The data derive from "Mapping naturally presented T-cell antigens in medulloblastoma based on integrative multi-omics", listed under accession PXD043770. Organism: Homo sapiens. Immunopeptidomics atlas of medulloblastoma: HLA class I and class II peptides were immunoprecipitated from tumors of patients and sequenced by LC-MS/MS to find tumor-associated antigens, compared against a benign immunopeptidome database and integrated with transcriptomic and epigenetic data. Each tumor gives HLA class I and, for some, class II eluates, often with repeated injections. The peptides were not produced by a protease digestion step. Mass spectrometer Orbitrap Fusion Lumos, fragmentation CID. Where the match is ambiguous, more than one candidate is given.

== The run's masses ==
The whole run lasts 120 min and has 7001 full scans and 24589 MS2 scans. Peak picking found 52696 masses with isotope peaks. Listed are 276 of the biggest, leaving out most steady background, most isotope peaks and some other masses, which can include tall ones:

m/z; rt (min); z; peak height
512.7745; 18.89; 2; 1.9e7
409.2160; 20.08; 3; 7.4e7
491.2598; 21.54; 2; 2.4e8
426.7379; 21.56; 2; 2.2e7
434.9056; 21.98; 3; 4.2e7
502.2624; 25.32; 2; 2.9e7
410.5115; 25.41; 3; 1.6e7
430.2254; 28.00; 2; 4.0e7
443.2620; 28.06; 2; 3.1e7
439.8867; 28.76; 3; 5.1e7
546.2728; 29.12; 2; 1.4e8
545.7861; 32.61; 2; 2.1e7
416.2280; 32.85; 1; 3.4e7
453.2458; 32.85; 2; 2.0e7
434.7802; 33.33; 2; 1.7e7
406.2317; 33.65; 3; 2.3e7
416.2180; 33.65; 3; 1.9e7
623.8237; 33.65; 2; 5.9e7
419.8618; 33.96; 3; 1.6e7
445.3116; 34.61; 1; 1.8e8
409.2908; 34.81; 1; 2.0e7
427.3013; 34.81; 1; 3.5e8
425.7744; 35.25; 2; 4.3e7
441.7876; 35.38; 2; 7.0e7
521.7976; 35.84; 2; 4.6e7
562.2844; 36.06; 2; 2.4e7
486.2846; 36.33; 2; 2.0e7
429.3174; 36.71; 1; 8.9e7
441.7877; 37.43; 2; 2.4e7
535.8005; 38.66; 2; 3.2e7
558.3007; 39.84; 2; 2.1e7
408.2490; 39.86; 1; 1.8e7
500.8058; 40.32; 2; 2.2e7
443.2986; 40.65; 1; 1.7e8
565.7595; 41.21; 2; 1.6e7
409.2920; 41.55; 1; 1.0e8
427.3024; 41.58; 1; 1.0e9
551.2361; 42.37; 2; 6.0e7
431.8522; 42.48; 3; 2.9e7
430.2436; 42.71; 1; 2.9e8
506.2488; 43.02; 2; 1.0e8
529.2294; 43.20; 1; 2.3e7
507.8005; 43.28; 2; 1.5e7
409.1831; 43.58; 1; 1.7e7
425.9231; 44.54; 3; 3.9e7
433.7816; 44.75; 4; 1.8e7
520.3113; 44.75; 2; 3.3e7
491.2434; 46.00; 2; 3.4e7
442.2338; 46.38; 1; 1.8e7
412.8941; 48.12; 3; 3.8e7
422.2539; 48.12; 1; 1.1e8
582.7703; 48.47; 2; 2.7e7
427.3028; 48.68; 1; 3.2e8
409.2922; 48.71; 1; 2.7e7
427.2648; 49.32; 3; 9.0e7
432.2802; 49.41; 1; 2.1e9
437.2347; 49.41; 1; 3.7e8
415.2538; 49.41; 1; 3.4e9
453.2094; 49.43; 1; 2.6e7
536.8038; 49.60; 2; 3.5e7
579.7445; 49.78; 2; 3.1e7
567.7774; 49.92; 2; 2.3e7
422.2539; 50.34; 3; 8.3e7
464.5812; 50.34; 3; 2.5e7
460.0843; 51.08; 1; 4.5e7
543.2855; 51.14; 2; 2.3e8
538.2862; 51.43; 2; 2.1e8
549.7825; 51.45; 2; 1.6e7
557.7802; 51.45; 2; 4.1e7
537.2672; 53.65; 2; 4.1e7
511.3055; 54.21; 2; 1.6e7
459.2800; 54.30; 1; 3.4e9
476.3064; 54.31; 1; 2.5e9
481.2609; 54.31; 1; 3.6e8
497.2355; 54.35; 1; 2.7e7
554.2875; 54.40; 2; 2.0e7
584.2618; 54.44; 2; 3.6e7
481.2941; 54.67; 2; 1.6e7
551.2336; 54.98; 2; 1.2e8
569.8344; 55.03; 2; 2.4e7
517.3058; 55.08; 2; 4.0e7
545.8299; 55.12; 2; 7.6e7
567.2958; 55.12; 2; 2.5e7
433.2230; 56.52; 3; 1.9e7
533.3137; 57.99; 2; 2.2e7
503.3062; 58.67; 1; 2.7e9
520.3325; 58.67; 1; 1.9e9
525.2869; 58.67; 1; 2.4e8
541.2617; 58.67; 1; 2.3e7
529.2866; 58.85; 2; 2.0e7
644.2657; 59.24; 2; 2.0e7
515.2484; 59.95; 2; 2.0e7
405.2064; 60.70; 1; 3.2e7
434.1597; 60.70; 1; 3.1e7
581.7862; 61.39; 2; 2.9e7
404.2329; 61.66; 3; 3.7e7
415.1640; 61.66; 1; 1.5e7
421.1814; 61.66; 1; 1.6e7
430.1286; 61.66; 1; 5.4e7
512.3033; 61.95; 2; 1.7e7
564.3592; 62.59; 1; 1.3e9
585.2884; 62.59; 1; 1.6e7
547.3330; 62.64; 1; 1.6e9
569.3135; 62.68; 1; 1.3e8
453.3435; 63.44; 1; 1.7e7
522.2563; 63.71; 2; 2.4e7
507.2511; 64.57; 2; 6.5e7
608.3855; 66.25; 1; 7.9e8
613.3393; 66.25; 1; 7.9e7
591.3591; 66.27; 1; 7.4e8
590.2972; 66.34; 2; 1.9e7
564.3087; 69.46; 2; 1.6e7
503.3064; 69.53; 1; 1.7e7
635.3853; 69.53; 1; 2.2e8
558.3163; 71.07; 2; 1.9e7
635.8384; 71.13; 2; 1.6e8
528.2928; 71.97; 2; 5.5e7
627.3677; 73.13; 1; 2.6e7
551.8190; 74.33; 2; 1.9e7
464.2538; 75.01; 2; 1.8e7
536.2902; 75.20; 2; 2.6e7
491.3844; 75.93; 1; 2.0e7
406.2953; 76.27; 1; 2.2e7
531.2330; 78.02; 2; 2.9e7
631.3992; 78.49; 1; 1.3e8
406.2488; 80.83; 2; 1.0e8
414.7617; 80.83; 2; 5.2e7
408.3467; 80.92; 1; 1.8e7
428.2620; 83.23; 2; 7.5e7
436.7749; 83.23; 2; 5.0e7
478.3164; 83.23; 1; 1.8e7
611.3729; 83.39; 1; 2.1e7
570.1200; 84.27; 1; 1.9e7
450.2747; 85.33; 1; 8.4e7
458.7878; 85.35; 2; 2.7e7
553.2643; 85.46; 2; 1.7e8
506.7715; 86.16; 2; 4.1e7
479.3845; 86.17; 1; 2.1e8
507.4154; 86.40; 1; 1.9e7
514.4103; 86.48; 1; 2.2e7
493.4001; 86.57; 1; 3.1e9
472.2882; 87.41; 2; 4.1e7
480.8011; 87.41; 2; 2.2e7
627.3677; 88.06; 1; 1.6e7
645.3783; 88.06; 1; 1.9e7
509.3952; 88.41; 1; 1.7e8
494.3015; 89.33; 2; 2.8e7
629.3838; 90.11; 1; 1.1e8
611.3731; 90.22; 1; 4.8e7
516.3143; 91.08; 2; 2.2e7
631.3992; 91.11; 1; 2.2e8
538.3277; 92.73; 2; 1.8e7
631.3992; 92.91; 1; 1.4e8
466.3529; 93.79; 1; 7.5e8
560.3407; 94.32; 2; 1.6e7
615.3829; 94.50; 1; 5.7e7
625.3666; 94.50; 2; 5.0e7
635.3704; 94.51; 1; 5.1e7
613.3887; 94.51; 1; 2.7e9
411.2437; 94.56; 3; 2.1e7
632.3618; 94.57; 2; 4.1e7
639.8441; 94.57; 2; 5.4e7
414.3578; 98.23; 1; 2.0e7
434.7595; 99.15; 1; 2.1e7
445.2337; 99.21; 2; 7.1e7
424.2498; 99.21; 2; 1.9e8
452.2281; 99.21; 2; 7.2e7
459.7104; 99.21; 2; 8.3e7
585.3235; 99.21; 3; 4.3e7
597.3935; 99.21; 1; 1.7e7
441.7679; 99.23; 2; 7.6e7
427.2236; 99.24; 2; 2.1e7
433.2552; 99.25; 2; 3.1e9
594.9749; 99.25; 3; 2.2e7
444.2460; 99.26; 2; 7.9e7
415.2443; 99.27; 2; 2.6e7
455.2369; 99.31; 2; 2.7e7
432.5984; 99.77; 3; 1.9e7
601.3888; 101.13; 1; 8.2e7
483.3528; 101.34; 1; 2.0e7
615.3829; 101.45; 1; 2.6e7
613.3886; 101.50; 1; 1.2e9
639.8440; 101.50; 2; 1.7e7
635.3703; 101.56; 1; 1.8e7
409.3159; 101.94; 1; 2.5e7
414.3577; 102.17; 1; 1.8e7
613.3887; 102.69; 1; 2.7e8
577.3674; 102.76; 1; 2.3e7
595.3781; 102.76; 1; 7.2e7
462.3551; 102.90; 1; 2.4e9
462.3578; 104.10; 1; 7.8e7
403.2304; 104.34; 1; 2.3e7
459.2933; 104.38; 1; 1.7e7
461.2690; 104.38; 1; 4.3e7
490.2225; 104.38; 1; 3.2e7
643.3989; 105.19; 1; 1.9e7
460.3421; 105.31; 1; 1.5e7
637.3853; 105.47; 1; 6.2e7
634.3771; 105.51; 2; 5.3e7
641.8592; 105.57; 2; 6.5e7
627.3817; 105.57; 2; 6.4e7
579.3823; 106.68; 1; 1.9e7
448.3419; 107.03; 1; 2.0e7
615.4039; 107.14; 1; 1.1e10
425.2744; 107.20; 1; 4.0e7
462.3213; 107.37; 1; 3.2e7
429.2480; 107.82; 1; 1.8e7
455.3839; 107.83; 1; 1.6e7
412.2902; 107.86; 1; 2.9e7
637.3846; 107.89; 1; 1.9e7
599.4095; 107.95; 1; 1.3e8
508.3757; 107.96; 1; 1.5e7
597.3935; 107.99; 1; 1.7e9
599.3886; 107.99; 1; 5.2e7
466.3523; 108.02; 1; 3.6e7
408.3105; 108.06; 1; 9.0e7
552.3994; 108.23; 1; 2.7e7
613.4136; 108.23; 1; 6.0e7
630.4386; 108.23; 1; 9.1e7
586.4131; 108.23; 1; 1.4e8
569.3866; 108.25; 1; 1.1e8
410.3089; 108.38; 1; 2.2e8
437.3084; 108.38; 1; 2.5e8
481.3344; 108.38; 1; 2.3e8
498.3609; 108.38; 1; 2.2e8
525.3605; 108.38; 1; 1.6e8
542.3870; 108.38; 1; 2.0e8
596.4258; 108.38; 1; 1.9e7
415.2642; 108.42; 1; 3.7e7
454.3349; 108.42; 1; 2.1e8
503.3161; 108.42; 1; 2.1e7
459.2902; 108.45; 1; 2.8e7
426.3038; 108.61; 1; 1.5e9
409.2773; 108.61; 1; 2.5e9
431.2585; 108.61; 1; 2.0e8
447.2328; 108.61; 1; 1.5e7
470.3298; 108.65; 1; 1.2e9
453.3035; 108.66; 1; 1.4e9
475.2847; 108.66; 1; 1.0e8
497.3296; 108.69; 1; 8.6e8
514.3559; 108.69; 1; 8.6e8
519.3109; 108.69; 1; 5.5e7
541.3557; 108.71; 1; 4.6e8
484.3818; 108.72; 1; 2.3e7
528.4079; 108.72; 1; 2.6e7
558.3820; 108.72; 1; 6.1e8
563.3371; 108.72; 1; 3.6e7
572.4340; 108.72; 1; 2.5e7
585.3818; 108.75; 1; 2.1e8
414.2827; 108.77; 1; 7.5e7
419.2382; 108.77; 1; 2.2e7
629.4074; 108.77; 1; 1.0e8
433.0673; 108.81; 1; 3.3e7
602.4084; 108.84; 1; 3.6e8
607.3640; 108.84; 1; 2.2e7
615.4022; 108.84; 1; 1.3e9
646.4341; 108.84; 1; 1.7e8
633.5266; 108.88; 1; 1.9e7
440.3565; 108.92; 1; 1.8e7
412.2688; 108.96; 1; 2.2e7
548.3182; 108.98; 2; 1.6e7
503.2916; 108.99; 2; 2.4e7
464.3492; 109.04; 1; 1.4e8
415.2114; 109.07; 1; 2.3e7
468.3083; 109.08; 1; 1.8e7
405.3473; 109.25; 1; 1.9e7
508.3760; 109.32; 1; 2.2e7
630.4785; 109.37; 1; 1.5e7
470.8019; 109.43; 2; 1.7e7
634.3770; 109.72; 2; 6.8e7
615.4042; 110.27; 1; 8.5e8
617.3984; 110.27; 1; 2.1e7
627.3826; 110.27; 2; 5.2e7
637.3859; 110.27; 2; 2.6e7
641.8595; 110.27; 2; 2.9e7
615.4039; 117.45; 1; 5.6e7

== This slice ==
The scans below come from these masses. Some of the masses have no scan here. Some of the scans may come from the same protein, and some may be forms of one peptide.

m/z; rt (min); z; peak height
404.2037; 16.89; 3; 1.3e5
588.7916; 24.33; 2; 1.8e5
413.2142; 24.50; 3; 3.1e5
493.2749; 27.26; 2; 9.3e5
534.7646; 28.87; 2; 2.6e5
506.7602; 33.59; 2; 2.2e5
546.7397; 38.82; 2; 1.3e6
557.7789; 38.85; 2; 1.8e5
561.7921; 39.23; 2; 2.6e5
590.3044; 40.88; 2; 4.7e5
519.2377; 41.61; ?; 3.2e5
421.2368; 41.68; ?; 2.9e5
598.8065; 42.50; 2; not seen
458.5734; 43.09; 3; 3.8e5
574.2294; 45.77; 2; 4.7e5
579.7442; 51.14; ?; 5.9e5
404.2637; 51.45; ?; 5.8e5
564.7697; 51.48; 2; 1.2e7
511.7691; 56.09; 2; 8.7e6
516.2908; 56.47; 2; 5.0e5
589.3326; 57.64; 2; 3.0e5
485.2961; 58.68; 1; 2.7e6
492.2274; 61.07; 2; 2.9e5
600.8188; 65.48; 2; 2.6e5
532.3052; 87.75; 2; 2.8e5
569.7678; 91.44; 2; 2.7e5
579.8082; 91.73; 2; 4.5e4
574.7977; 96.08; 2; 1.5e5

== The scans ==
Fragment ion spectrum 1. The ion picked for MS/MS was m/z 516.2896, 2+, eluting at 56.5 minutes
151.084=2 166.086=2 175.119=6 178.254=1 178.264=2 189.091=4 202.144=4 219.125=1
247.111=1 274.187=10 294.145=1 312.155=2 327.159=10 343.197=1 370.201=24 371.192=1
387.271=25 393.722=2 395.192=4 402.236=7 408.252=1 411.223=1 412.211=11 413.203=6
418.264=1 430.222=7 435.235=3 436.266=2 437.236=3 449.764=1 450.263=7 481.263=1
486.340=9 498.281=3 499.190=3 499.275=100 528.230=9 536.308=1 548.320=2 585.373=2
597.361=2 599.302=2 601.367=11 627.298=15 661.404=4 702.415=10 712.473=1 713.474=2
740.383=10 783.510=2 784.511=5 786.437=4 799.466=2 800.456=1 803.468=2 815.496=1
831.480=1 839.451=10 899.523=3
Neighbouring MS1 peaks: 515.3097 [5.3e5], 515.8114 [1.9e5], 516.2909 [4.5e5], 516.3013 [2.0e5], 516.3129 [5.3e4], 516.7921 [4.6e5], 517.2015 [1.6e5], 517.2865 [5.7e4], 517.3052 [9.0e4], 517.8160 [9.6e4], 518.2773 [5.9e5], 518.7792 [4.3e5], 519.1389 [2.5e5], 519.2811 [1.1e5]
Explained peaks: y(1) +R (175.119); y(2) +V (274.187); y(3) +L (387.271); y(4) +V (486.340); y(5) +D (601.367); y(6) +T (702.415); y(7) +I (815.496); y(7)++ (408.252); y(6)-NH3++ (343.197); b(3)-H2O (312.155); b(4)-H2O (413.203); b(5)-H2O (528.230); b(6)-H2O (627.298); b(7)-H2O (740.383); b(8)-H2O (839.451)
Peptide: ESITDVLVR, secure

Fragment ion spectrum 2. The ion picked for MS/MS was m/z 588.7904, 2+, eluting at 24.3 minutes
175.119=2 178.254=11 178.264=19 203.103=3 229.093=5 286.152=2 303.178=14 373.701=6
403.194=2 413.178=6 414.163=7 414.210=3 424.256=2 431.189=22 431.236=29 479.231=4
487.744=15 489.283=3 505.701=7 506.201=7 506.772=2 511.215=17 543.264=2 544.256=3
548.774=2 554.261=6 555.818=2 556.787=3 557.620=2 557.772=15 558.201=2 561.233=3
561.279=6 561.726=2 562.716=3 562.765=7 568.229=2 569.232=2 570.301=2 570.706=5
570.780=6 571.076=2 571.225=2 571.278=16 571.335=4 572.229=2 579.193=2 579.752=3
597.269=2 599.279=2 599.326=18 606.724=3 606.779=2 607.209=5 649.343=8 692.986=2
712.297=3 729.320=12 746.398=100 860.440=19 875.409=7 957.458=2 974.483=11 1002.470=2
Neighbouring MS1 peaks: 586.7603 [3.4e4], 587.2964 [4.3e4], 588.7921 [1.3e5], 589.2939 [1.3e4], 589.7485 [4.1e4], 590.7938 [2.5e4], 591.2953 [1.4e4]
Explained peaks: y(1) +R (175.119); y(2) +Q (303.178); y(3) +Q (431.236); y(5) +AF (649.343); y(6) +P (746.398); y(6)++ (373.701); y(7) +N (860.440); y(8) +N (974.483); y(8)++ (487.744); b(2) +TT (203.103); b(4) +NN (431.189); b(6) +PA (599.279); b(9) +FQQ (1002.470); y(2)-NH3 (286.152); y(3)-NH3 (414.210); y(4)-NH3 (561.279); y(8)-NH3 (957.458); y(8)-NH3++ (479.231); b(4)-H2O (413.178); b(4)-NH3 (414.163); b(5)-NH3 (511.215); b(7)-NH3 (729.320); a(4) (403.194); internal NN (229.093)
Peptide: TTNNPAFQQR, secure

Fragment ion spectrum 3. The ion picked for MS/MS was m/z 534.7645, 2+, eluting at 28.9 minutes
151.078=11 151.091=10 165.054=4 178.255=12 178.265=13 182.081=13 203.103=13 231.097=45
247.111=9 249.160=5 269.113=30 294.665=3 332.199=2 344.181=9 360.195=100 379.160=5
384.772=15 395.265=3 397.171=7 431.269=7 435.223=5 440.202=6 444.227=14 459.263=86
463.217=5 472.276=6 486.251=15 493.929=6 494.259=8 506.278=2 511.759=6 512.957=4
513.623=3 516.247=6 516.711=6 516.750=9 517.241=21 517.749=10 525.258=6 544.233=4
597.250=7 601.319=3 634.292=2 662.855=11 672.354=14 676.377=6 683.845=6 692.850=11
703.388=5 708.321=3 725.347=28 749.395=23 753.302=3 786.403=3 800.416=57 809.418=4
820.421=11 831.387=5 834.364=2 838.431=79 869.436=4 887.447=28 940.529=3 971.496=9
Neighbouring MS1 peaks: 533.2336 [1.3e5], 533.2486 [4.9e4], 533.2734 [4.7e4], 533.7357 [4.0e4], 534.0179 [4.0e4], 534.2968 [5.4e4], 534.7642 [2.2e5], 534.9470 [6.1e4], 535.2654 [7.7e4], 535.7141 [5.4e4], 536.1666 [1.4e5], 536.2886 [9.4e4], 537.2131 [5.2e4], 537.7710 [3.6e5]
Explained peaks: y(1) +Y (182.081); y(2) +S (269.113); y(3) +Q (397.171); y(5) +EA (597.250); y(6) +K (725.347); y(7) +I (838.431); b(2) +TE (231.097); b(3) +I (344.181); b(4) +K (472.276); b(5) +E (601.319); b(6) +A (672.354); b(7) +Q (800.416); b(8) +S (887.447); b(8)++ (444.227); y(3)-H2O (379.160); y(6)-NH3 (708.321); y(7)-H2O (820.421); b(8)-H2O (869.436); b(8)-H2O++ (435.223); a(2) (203.103)
Peptide: TEIKEAQSY, secure

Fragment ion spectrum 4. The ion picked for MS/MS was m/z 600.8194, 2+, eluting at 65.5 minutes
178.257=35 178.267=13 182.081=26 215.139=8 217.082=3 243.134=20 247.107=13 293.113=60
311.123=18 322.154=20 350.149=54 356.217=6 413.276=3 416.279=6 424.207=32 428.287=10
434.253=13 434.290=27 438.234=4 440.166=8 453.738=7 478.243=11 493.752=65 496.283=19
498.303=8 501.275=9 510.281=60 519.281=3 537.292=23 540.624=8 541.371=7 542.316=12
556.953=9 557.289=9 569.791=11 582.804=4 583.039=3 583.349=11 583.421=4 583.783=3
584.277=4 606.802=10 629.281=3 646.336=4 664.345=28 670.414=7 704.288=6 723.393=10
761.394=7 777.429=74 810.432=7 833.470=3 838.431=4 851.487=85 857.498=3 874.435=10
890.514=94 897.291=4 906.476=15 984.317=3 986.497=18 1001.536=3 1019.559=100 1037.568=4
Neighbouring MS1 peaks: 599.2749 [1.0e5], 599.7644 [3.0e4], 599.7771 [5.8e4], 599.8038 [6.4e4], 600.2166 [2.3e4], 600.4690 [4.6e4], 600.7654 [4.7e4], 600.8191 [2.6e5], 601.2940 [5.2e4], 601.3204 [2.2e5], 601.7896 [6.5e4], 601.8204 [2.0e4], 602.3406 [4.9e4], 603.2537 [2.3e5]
Explained peaks: y(1) +Y (182.081); y(2) +E (311.123); y(3) +L (424.207); y(4) +I (537.292); y(6) +SV (723.393); y(7) +K (851.487); y(8) +W (1037.568); b(2) +YW (350.149); b(3) +K (478.243); b(5) +SV (664.345); b(6) +I (777.429); b(7) +L (890.514); b(8) +E (1019.559); b(8)++ (510.281); y(2)-H2O (293.113); y(4)-H2O (519.281); y(7)-H2O (833.470); b(5)-H2O (646.336); b(8)-H2O (1001.536); b(8)-H2O++ (501.275); a(2) (322.154); internal LE-CO (215.139); internal LE (243.134); internal ILE (356.217); internal SVIL (413.276); internal KSVI (428.287)
Peptide: YWKSVILEY, secure

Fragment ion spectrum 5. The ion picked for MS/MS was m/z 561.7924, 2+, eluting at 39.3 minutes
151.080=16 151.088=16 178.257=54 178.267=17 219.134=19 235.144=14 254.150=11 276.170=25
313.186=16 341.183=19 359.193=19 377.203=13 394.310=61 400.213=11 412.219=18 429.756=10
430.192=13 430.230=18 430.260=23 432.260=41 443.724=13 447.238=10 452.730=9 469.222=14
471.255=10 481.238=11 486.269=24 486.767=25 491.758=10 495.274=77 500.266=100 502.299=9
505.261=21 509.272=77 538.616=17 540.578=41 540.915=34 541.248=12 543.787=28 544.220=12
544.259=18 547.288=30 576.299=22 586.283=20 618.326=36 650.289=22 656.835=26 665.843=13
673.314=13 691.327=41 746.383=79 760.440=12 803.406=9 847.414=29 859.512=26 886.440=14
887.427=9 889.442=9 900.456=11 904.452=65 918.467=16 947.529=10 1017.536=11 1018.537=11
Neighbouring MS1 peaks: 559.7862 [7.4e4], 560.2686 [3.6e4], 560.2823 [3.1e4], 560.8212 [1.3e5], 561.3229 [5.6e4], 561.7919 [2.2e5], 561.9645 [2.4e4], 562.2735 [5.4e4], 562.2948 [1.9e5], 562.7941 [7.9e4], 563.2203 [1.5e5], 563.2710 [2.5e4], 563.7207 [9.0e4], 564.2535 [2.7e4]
Explained peaks: y(2) +LS (219.134); y(4) +GT (377.203); y(5) +Q (505.261); y(6) +A (576.299); y(7) +D (691.327); y(9) +GV (847.414); b(2) +FK (276.170); b(4) +GV (432.260); b(5) +D (547.288); b(6) +A (618.326); b(7) +Q (746.383); b(8) +G (803.406); b(9) +T (904.452); b(9)++ (452.730); b(10) +L (1017.536); b(10)++ (509.272); y(4)-H2O (359.193); y(7)-H2O (673.314); b(9)-H2O (886.440); b(9)-NH3 (887.427); b(9)-H2O++ (443.724); b(10)-H2O++ (500.266); b(10) M+1 (1018.537)
Peptide: FKGVDAQGTLS, secure

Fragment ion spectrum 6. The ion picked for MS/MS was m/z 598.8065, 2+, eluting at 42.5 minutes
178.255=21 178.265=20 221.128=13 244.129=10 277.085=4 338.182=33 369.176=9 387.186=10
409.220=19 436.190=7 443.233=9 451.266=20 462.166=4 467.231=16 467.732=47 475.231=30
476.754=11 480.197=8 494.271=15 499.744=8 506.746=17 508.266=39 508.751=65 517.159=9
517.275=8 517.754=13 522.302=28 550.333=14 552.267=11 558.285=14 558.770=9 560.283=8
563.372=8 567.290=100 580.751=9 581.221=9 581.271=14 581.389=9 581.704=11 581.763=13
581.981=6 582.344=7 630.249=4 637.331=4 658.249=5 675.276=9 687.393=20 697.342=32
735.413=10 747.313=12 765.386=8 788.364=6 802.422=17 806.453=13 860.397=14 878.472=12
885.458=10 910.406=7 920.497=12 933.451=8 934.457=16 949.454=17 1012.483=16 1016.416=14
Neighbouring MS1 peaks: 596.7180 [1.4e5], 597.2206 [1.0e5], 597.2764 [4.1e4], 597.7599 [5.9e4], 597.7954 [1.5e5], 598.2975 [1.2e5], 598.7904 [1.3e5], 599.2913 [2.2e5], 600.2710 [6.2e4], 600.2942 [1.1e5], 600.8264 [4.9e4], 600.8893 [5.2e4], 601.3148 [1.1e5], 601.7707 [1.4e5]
Explained peaks: y(4) (560.283); y(5) +H (697.342); y(8) +DSI (1012.483); y(8)++ (506.746); b(4) (387.186); b(6) +IH (637.331); b(7) +Q (765.386); b(8) +L (878.472); b(9)++ +H (508.266); b(4)-H2O (369.176)
Peptide: AIDSIHQLHY, secure
Probable co-eluting peptide: TFM[Oxidation]DHVLRY, charge 2, m/z 599.29; its peaks: y(2) (338.182); y(3) (451.266); y(4) (550.333); y(5) (687.393); b(6) (747.313); y(6) (802.422); b(7) (860.397); y(7) (949.454)

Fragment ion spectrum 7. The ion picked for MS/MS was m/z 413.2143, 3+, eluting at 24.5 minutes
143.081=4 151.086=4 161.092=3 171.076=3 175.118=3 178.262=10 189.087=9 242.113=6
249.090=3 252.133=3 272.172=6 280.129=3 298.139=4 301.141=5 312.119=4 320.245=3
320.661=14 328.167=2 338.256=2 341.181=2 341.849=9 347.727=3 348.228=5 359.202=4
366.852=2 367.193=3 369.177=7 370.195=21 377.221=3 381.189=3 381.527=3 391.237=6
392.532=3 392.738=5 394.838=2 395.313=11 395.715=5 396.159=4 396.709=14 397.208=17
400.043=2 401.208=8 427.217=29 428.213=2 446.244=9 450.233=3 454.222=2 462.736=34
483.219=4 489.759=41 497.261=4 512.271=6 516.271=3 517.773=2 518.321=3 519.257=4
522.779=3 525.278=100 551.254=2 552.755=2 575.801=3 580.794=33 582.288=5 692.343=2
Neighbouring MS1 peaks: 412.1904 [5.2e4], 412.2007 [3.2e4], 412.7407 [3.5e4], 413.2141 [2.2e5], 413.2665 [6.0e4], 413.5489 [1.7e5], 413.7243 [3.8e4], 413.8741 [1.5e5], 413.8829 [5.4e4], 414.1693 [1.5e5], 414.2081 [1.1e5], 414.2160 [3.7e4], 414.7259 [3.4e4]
Explained peaks: y(1) +R (175.118); y(6)++ (396.709); y(7)++ +V (446.244); y(8)++ +S (489.759); y(9)++ +A (525.278); y(10)++ +T (575.801); b(2) +ST (189.087); y(9)-H2O++ (516.271); b(2)-H2O (171.076); b(3)-H2O (242.113); b(5)-H2O (428.213); a(2) (161.092)
Peptide: STASVGRFQER, secure

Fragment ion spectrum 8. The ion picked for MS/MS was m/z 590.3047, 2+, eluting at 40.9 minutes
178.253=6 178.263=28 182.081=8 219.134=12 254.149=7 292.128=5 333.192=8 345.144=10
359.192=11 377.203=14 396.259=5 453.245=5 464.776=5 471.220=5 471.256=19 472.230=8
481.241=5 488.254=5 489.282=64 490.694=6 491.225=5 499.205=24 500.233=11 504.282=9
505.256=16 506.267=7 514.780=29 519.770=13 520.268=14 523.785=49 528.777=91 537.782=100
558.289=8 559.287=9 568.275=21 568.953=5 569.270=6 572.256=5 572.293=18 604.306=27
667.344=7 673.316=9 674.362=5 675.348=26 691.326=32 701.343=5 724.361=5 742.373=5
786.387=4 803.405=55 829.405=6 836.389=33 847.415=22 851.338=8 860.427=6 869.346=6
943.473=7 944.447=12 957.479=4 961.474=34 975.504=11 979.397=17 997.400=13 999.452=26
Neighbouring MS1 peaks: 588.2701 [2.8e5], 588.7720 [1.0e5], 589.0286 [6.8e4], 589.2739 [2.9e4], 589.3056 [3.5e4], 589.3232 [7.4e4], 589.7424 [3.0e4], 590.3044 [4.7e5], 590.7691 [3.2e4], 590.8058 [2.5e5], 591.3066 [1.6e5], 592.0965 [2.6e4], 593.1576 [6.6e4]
Compared with scan 5, this peptide measures about 57.02 Da heavier. Shared peaks include scan 5's y(2), y(4), y(7) and y(9). Shifted by that mass: scan 5's b(2) to 333.192 (b(3) here), b(4) to 489.282 (b(5) here), b(5) to 604.306 (b(6) here), b(6) to 675.348 (b(7) here), b(7) to 803.405 (b(8) here).
Explained peaks: y(2) +LS (219.134); y(4) +GT (377.203); y(7) +DAQ (691.326); y(9) +GV (847.415); y(10) +K (975.504); y(10)++ (488.254); b(3) +GFK (333.192); b(5) +GV (489.282); b(6) +D (604.306); b(7) +A (675.348); b(8) +Q (803.405); b(9) +G (860.427); b(10) +T (961.474); b(10)++ (481.241); b(11)++ +L (537.782); y(4)-H2O (359.192); y(6)-H2O (558.289); y(7)-H2O (673.316); y(9)-H2O (829.405); b(10)-NH3 (944.447); b(10)-H2O++ (472.230); b(11)-H2O++ (528.777)
Peptide: GFKGVDAQGTLS, secure

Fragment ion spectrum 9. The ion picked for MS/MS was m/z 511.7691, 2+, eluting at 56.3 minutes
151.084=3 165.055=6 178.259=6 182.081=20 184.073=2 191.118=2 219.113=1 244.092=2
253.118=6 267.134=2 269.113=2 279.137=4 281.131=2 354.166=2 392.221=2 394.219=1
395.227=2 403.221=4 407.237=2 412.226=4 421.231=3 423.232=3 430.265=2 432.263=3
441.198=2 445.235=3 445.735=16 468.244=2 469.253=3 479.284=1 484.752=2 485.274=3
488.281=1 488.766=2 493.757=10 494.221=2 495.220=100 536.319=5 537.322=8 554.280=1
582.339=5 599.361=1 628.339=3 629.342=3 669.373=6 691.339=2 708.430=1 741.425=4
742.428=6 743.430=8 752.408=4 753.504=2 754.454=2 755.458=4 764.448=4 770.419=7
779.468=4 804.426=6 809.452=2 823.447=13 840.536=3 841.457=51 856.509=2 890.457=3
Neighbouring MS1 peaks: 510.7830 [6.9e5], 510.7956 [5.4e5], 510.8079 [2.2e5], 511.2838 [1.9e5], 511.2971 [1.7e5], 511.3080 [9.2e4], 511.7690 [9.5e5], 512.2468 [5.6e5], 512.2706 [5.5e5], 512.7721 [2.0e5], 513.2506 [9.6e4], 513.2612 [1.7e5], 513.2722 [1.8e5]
Explained peaks: y(1) +Y (182.081); y(2) +A (253.118); y(3) +T (354.166); y(4) +S (441.198); y(5) +I (554.280); y(6) +H (691.339); y(7) +I (804.426); b(2) +AF (219.113); b(4) +IH (469.253); b(5) +I (582.339); b(6) +S (669.373); b(7) +T (770.419); b(8) +A (841.457); b(8)++ (421.231); b(7)-H2O (752.408); b(8)-H2O (823.447); b(8)-H2O++ (412.226); a(2) (191.118); a(7) (742.428)
Peptide: AFIHISTAY, secure

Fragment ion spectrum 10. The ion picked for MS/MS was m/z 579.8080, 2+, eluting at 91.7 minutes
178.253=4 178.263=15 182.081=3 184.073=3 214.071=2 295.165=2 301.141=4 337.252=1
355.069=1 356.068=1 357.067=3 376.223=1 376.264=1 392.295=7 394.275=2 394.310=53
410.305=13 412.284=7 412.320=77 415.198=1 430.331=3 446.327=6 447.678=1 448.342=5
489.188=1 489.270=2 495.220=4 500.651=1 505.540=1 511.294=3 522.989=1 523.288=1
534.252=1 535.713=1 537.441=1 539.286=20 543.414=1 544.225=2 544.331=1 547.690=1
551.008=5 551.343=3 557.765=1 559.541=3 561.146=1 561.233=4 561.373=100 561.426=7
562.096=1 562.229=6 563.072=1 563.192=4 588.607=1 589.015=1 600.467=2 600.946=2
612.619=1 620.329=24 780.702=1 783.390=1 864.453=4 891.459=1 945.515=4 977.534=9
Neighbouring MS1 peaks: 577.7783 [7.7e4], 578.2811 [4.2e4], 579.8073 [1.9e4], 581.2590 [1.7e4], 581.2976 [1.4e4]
Explained peaks: y(1) +Y (182.081); y(2) +L (295.165); y(5) +PLD (620.329); y(6) +Y (783.390); b(3) +YVL (376.223); b(4) +Y (539.286); b(7) +PLD (864.453); b(8) +L (977.534); a(4) (511.294)
Peptide: YVLYPLDLY, probable

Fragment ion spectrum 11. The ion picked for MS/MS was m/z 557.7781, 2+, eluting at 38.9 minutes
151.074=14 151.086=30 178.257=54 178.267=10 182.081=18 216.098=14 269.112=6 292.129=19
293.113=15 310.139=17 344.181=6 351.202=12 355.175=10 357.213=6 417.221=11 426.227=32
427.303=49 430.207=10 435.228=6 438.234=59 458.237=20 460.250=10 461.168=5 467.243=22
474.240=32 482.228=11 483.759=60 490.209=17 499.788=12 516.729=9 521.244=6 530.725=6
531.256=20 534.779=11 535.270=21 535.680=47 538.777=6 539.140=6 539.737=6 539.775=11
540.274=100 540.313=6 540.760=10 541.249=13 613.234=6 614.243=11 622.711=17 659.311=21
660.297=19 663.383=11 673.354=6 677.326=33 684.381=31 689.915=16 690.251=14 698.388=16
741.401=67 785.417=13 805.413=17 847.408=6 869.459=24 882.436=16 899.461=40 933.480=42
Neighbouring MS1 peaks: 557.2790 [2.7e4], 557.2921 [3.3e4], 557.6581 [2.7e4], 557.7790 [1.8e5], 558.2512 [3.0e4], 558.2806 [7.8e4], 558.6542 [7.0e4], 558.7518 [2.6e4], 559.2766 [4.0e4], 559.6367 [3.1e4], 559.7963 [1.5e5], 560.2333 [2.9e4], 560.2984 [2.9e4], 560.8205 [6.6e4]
Explained peaks: y(1) +Y (182.081); y(2) +Q (310.139); y(3) +K (438.234); y(5) +FI (698.388); y(6) +S (785.417); y(7) +N (899.461); b(2) +SQ (216.098); b(6) (677.326); b(7) +K (805.413); b(8) +Q (933.480); b(8)++ (467.243); y(2)-H2O (292.129); y(2)-NH3 (293.113); y(7)-NH3 (882.436); b(6)-H2O (659.311); b(6)-NH3 (660.297); b(8)-H2O++ (458.237)
Peptide: SQNSFIKQY, secure

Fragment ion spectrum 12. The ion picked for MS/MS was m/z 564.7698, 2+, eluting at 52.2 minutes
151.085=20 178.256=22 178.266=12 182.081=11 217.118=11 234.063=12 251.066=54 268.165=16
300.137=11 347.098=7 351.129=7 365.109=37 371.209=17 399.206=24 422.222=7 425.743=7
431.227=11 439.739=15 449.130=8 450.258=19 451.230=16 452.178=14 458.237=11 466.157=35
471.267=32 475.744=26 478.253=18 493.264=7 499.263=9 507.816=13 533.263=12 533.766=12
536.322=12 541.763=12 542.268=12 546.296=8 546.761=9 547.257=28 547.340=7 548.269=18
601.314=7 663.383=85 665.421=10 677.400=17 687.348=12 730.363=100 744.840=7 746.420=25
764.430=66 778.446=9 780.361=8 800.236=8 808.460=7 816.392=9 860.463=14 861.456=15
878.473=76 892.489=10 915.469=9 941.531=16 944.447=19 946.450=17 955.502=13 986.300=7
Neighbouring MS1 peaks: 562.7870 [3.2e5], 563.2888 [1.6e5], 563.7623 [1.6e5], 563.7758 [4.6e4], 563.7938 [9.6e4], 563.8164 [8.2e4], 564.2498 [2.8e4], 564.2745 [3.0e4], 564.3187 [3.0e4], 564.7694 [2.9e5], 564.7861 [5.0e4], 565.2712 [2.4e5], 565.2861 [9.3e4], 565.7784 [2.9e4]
Explained peaks: none
Peptide: not identified

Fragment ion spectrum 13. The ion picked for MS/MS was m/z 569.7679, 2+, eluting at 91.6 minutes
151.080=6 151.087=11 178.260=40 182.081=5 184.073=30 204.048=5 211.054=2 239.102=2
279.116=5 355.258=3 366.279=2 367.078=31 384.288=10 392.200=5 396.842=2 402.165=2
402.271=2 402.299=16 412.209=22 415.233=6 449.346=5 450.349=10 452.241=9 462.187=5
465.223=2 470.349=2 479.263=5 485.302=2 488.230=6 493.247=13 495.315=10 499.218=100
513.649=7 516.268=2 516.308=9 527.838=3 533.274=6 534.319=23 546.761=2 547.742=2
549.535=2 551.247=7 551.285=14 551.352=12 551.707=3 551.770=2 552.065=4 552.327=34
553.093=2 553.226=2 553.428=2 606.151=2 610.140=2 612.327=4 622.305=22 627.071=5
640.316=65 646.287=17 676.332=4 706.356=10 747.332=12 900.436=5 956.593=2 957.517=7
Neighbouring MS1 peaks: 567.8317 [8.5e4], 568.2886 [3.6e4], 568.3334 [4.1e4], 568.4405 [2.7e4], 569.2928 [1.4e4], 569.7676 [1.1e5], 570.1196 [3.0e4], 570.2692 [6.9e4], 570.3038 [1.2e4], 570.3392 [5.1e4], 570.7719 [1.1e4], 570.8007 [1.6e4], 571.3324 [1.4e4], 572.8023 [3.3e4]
Explained peaks: y(1) +Y (182.081); y(2) +G (239.102); y(3) +Y (402.165); y(4) +P (499.218); y(5) +F (646.287); y(6) +T (747.332); b(2) +FM (279.116); b(3) +I (392.200); b(4) +T (493.247); b(5) +F (640.316); b(7) +PY (900.436); b(5)-H2O (622.305)
Peptide: FMITFPYGY, secure

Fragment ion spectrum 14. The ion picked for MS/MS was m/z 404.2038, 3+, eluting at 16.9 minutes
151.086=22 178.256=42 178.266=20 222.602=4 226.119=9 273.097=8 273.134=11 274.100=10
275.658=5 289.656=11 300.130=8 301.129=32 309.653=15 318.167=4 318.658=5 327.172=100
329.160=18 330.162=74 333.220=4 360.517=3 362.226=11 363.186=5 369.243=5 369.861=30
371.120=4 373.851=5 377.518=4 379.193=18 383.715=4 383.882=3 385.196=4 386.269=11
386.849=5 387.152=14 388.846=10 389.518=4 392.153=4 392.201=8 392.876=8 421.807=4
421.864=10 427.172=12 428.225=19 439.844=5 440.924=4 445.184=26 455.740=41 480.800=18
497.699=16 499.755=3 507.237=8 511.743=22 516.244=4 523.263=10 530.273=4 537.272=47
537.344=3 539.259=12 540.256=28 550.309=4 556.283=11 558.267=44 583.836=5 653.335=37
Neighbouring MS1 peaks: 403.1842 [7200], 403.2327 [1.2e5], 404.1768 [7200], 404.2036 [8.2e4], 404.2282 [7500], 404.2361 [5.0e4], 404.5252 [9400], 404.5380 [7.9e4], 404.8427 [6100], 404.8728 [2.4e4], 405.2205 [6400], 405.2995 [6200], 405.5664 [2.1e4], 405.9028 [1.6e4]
Explained peaks: y(3) +SHG (300.130); y(4) +K (428.225); y(5) +Q (556.283); y(6) +P (653.335); y(6)++ (327.172); y(7)++ +L (383.715); y(9)++ +GS (455.740); y(10)++ +Y (537.272); b(2) +HY (301.129); b(4) +GS (445.184); b(5) +L (558.267); b(9)++ (499.755); y(5)-NH3 (539.259); y(6)-H2O++ (318.167); y(6)-NH3++ (318.658); b(4)-H2O (427.172); b(5)-H2O (540.256); a(2) (273.134); a(5) (530.273); internal PQ (226.119)
Peptide: HYGSLPQKSHG, secure

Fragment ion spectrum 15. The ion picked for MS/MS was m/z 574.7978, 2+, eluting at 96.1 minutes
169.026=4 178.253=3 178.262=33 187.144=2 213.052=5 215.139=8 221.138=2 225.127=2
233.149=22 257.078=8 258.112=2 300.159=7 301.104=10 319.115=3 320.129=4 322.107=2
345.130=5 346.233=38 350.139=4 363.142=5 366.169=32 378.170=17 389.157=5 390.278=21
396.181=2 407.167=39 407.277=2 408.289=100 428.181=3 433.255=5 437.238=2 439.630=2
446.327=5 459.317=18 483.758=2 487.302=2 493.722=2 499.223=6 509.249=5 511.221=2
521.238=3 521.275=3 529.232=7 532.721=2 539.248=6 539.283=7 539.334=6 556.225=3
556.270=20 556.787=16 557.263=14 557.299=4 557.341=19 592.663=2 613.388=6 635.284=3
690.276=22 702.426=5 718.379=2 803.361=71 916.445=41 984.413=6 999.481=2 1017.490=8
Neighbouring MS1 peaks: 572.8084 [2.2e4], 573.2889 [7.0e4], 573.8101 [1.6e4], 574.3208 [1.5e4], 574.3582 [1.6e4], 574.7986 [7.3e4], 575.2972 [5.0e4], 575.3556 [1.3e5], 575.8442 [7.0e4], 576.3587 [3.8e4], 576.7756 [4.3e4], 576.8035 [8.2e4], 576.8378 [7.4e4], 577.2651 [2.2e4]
Explained peaks: y(2) +TL (233.149); y(3) +I (346.233); y(4) +L (459.317); b(3) +YYT (428.181); b(5) +DF (690.276); b(6) +L (803.361); b(7) +I (916.445); b(8) +T (1017.490); y(2)-H2O (215.139); b(8)-H2O (999.481)
Peptide: YYTDFLITL, secure

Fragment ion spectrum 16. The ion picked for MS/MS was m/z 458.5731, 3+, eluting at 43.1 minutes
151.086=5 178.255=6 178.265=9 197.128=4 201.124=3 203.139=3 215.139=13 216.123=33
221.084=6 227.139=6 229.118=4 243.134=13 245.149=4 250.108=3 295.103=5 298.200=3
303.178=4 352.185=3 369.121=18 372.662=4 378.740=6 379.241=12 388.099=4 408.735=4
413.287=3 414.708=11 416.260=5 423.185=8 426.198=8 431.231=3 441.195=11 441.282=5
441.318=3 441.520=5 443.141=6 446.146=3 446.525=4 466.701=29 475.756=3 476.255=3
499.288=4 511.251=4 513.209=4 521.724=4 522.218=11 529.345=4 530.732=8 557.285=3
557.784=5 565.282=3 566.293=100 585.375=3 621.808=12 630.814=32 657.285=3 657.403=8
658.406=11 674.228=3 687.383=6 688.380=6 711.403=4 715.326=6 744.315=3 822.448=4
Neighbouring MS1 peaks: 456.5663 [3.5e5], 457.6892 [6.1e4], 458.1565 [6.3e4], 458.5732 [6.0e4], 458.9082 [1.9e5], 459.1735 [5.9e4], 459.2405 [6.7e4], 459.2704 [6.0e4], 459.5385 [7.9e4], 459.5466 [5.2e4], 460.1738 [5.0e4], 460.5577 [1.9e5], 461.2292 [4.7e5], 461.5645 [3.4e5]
Explained peaks: y(5) (688.380); y(9)++ (566.293); y(10)++ +E (630.814); b(2) +LE (243.134); y(9)-H2O++ (557.285); y(9)-NH3++ (557.784); y(10)-H2O++ (621.808); a(2) (215.139)
Peptide: LEDQLSHLKQY, probable

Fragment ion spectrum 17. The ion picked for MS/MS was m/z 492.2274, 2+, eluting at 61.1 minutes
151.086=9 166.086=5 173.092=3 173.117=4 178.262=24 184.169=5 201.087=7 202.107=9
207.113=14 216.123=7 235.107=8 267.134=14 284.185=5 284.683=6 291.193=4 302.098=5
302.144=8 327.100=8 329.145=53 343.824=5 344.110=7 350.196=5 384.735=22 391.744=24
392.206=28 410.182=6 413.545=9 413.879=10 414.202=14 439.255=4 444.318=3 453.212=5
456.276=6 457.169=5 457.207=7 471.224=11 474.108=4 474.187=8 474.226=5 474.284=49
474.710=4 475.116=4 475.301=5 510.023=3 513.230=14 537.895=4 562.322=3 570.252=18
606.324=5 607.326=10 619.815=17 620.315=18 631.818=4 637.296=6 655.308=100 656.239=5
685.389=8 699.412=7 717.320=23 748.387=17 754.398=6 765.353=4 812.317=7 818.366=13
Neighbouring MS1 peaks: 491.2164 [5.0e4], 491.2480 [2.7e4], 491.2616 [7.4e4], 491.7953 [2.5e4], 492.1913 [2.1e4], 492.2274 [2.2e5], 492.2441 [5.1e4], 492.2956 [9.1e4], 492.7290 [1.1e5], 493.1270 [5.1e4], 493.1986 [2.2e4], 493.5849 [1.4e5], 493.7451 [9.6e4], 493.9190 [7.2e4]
Explained peaks: y(1) +F (166.086); y(2) +T (267.134); y(3) +F (414.202); y(4) +G (471.224); y(6) +PS (655.308); b(2) +AE (201.087); b(3) +Q (329.145); b(5) +PS (513.230); b(6) +G (570.252); b(7) +F (717.320); b(8) +T (818.366); y(4)-H2O (453.212); y(6)-H2O (637.296); y(7)-H2O (765.353); a(2) (173.092)
Peptide: AEQPSGFTF, secure

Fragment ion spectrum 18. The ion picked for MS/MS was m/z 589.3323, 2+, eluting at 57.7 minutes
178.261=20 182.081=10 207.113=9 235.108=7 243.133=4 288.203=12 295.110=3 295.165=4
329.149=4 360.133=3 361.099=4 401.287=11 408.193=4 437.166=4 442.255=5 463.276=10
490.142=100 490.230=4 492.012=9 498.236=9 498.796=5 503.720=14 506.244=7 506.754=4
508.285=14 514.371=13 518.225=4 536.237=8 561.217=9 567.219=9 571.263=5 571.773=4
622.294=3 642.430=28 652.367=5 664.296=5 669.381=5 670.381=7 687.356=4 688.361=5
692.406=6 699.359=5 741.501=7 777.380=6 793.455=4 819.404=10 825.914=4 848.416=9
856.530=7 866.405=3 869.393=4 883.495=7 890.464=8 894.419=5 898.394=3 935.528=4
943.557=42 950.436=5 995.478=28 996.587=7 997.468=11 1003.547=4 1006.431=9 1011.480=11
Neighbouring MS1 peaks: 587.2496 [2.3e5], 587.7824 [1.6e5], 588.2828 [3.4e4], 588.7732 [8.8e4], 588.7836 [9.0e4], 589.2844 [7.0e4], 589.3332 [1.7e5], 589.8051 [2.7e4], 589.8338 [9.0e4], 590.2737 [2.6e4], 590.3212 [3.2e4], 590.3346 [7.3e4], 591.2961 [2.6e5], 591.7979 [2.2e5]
Explained peaks: y(2) +LR (288.203); y(3) +I (401.287); y(4) +L (514.371); y(5) +Q (642.430); y(6) +V (741.501); y(7) +D (856.530); y(8) +S (943.557); b(2) +YA (235.108); b(4) +SD (437.166); b(5) +V (536.237); b(6) +Q (664.296); b(7) +L (777.380); b(8) +I (890.464); b(9) +L (1003.547); y(8)-H2O++ (463.276); y(9)-H2O (996.587); y(9)-H2O++ (498.796); b(5)-H2O (518.225); a(2) (207.113)
Peptide: YASDVQLILR, secure

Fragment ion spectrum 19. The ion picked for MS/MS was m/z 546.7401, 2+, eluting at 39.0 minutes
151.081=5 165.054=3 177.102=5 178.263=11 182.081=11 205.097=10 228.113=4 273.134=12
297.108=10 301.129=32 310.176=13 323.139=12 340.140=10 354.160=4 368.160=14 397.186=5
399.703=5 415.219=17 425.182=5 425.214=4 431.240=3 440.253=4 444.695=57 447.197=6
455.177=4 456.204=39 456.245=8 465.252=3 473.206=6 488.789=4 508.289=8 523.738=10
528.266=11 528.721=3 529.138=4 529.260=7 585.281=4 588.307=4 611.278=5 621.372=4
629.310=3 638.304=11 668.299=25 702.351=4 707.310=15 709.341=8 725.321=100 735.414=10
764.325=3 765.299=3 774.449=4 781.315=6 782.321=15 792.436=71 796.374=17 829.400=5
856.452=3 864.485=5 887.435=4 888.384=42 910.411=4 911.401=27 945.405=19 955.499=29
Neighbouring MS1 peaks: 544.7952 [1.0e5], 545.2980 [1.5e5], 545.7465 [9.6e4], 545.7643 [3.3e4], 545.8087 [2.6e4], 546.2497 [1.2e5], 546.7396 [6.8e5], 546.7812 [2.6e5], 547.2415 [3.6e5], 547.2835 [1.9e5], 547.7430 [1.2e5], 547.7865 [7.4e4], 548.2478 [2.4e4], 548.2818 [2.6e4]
Explained peaks: y(1) +Y (182.081); y(2) +D (297.108); y(4) +AS (455.177); y(5) +R (611.278); y(6) +G (668.299); y(7) +G (725.321); y(8) +Y (888.384); y(8)++ (444.695); y(9) +G (945.405); y(9)++ (473.206); b(2) +FG (205.097); b(3) +Y (368.160); b(4) +G (425.182); b(6) +GR (638.304); b(7) +A (709.341); b(8) +S (796.374); b(9) +D (911.401); b(9)++ (456.204); y(7)-H2O (707.310); y(7)-H2O++ (354.160); b(9)-H2O++ (447.197); a(2) (177.102); a(4) (397.186)
Peptide: FGYGGRASDY, secure

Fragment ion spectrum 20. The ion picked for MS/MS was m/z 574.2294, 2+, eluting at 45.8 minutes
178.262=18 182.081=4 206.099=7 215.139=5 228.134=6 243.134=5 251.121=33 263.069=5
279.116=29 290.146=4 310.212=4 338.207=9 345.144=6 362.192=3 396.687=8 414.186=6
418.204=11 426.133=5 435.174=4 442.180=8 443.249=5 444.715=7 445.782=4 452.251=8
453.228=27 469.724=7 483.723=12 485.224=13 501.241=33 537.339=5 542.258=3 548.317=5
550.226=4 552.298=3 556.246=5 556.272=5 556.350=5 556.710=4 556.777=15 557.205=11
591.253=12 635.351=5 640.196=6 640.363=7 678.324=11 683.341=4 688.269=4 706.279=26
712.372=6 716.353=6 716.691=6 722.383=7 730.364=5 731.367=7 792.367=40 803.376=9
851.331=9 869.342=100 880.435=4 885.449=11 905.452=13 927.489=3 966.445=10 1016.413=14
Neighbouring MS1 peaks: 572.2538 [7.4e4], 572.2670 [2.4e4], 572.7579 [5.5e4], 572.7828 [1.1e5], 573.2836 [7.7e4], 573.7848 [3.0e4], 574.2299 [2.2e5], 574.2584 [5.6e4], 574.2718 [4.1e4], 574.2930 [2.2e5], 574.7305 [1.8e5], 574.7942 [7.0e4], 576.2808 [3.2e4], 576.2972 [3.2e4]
Explained peaks: y(1) +Y (182.081); y(5) (591.253); y(6) +D (706.279); y(7) +Y (869.342); y(7)++ (435.174); y(8) +F (1016.413); b(2) +MF (279.116); b(3) +Y (442.180); b(4) +D (557.205); y(6)-H2O (688.269); y(7)-H2O (851.331); a(2) (251.121); a(3) (414.186)
Peptide: MFYDGNHTY, secure
Probable co-eluting peptide: EIINIM[Oxidation]QDR, charge 2, m/z 574.29; its peaks: b(2) (243.134); y(2) (290.146); y(3) (418.204); y(5) (678.324); y(6) (792.367); y(7) (905.452)

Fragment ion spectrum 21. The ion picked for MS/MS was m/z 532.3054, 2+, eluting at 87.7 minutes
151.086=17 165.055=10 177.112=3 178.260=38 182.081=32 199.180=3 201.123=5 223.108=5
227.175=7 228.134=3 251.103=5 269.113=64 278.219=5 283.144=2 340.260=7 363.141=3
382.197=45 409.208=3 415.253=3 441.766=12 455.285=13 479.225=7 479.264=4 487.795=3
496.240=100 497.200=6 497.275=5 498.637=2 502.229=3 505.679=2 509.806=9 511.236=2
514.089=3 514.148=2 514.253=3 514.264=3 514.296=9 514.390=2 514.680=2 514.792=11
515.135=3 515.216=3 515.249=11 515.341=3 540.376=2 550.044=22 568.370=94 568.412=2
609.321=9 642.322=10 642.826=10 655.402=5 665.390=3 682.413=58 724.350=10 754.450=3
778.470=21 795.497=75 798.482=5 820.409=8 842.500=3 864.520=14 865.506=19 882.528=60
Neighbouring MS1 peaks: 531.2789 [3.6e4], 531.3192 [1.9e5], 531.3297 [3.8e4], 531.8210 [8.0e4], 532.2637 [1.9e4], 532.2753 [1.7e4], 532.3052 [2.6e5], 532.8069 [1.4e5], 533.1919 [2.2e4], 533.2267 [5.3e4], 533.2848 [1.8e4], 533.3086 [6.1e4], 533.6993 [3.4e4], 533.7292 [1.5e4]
Explained peaks: y(1) +Y (182.081); y(2) +S (269.113); y(3) +I (382.197); y(4) +N (496.240); y(5) +L (609.321); y(6) +D (724.350); b(2) +IL (227.175); b(3) +L (340.260); b(4) +D (455.285); b(5) +L (568.370); b(6) +N (682.413); b(7) +I (795.497); b(8) +S (882.528); y(2)-H2O (251.103); y(7)-NH3 (820.409); b(6)-NH3 (665.390); b(7)-NH3 (778.470); b(8)-H2O (864.520); b(8)-NH3 (865.506); a(2) (199.180); a(5) (540.376); internal IS (201.123); internal LN (228.134)
Peptide: ILLDLNISY, secure

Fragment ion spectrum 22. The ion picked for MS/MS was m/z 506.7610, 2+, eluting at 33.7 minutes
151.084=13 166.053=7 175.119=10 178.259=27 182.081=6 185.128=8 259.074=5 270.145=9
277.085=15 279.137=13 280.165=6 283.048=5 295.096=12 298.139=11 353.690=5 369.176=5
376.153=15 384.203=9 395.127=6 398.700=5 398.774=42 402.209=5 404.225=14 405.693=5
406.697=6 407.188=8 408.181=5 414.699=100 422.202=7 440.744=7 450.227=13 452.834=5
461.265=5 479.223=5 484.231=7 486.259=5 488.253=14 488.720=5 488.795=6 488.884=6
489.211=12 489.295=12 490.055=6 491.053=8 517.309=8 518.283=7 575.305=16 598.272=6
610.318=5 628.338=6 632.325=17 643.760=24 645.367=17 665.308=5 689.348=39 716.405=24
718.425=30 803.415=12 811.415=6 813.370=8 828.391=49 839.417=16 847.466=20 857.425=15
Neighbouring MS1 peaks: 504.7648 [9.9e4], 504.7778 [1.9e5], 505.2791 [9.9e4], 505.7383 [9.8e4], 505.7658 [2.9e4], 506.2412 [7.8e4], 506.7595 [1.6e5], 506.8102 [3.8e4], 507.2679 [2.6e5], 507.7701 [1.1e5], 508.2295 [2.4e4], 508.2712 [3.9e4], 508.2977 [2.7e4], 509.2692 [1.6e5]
Explained peaks: y(1) +M[Oxidation] (166.053); y(2) +E (295.096); y(3) +I (408.181); y(7) (828.391); y(7)++ (414.699); b(2) +IA (185.128); b(7) (718.425); b(8) +E (847.466); y(2)-H2O (277.085); y(7)-H2O++ (405.693)
Peptide: IAPSHVIEM[Oxidation], secure

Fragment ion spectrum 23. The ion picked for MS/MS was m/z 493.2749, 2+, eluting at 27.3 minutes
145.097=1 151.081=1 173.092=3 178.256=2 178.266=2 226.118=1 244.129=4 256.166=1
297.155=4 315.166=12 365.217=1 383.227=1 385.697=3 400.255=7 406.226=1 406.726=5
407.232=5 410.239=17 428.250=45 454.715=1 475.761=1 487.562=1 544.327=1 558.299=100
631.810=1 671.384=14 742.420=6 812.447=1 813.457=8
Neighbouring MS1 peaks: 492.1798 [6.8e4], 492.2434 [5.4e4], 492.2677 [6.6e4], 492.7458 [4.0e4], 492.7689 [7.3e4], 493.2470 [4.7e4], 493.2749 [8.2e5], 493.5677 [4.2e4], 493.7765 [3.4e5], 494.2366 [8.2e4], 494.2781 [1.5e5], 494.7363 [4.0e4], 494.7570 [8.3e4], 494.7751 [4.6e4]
Explained peaks: y(5) (558.299); y(6) +I (671.384); y(7) +A (742.420); y(8) +A (813.457); y(8)++ (407.232); b(2) +TA (173.092); b(3) +A (244.129); b(4) +A (315.166); b(5) +I (428.250); b(3)-H2O (226.118); b(4)-H2O (297.155); b(5)-H2O (410.239); a(2) (145.097); a(5) (400.255); internal AAI (256.166); internal AIPT (383.227)
Peptide: TAAAIPTNAR, probable

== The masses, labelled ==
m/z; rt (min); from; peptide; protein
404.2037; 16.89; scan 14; HYGSLPQKSHG; MBP
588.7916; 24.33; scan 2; TTNNPAFQQR; KAT6B
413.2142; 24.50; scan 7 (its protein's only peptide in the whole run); STASVGRFQER; RRS1 (rests on one peptide)
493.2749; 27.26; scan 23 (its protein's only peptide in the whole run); TAAAIPTNAR; SPARCL1 (rests on one peptide)
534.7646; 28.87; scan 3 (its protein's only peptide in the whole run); TEIKEAQSY; TSHZ1 (rests on one peptide)
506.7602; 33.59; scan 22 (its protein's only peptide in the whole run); IAPSHVIEM[Oxidation]; RBM33 (rests on one peptide)
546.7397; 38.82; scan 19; FGYGGRASDY; MBP
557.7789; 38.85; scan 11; SQNSFIKQY; ACIN1
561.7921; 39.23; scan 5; FKGVDAQGTLS; MBP
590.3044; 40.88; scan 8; GFKGVDAQGTLS; MBP
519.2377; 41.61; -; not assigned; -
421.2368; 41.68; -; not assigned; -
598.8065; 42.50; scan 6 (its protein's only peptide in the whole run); AIDSIHQLHY; CDC42BPB (rests on one peptide)
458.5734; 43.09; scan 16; LEDQLSHLKQY; ACTN4
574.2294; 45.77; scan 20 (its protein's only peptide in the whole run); MFYDGNHTY; ADAM22 (rests on one peptide)
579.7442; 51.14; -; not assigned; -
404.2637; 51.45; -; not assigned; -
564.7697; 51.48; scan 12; not assigned; -
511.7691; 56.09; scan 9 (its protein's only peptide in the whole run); AFIHISTAY; FAR2 (rests on one peptide)
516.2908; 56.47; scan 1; ESITDVLVR; MCL1
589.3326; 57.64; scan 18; YASDVQLILR; RASSF8
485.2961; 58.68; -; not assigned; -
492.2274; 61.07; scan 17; AEQPSGFTF; NOL8
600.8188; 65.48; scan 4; YWKSVILEY; KAT6B
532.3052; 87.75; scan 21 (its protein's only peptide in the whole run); ILLDLNISY; ESYT1 (rests on one peptide)
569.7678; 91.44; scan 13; FMITFPYGY; KDM4C (or a close relative)
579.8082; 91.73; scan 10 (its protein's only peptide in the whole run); YVLYPLDLY; CYFIP2 (rests on one peptide)
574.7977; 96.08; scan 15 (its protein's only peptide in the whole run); YYTDFLITL; SGCE (rests on one peptide)

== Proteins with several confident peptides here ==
- Scans 2 and 4: 2 peptides of Histone acetyltransferase KAT6B (KAT6B, Q8WYB5). These scans cover residues 142-151 and 905-913 of its 2073 residues.
- Scans 5, 8, 14 and 19: 4 peptides of Myelin basic protein (MBP, P02686). These scans cover residues 202-212, 259-268 and 274-285 of its 304 residues.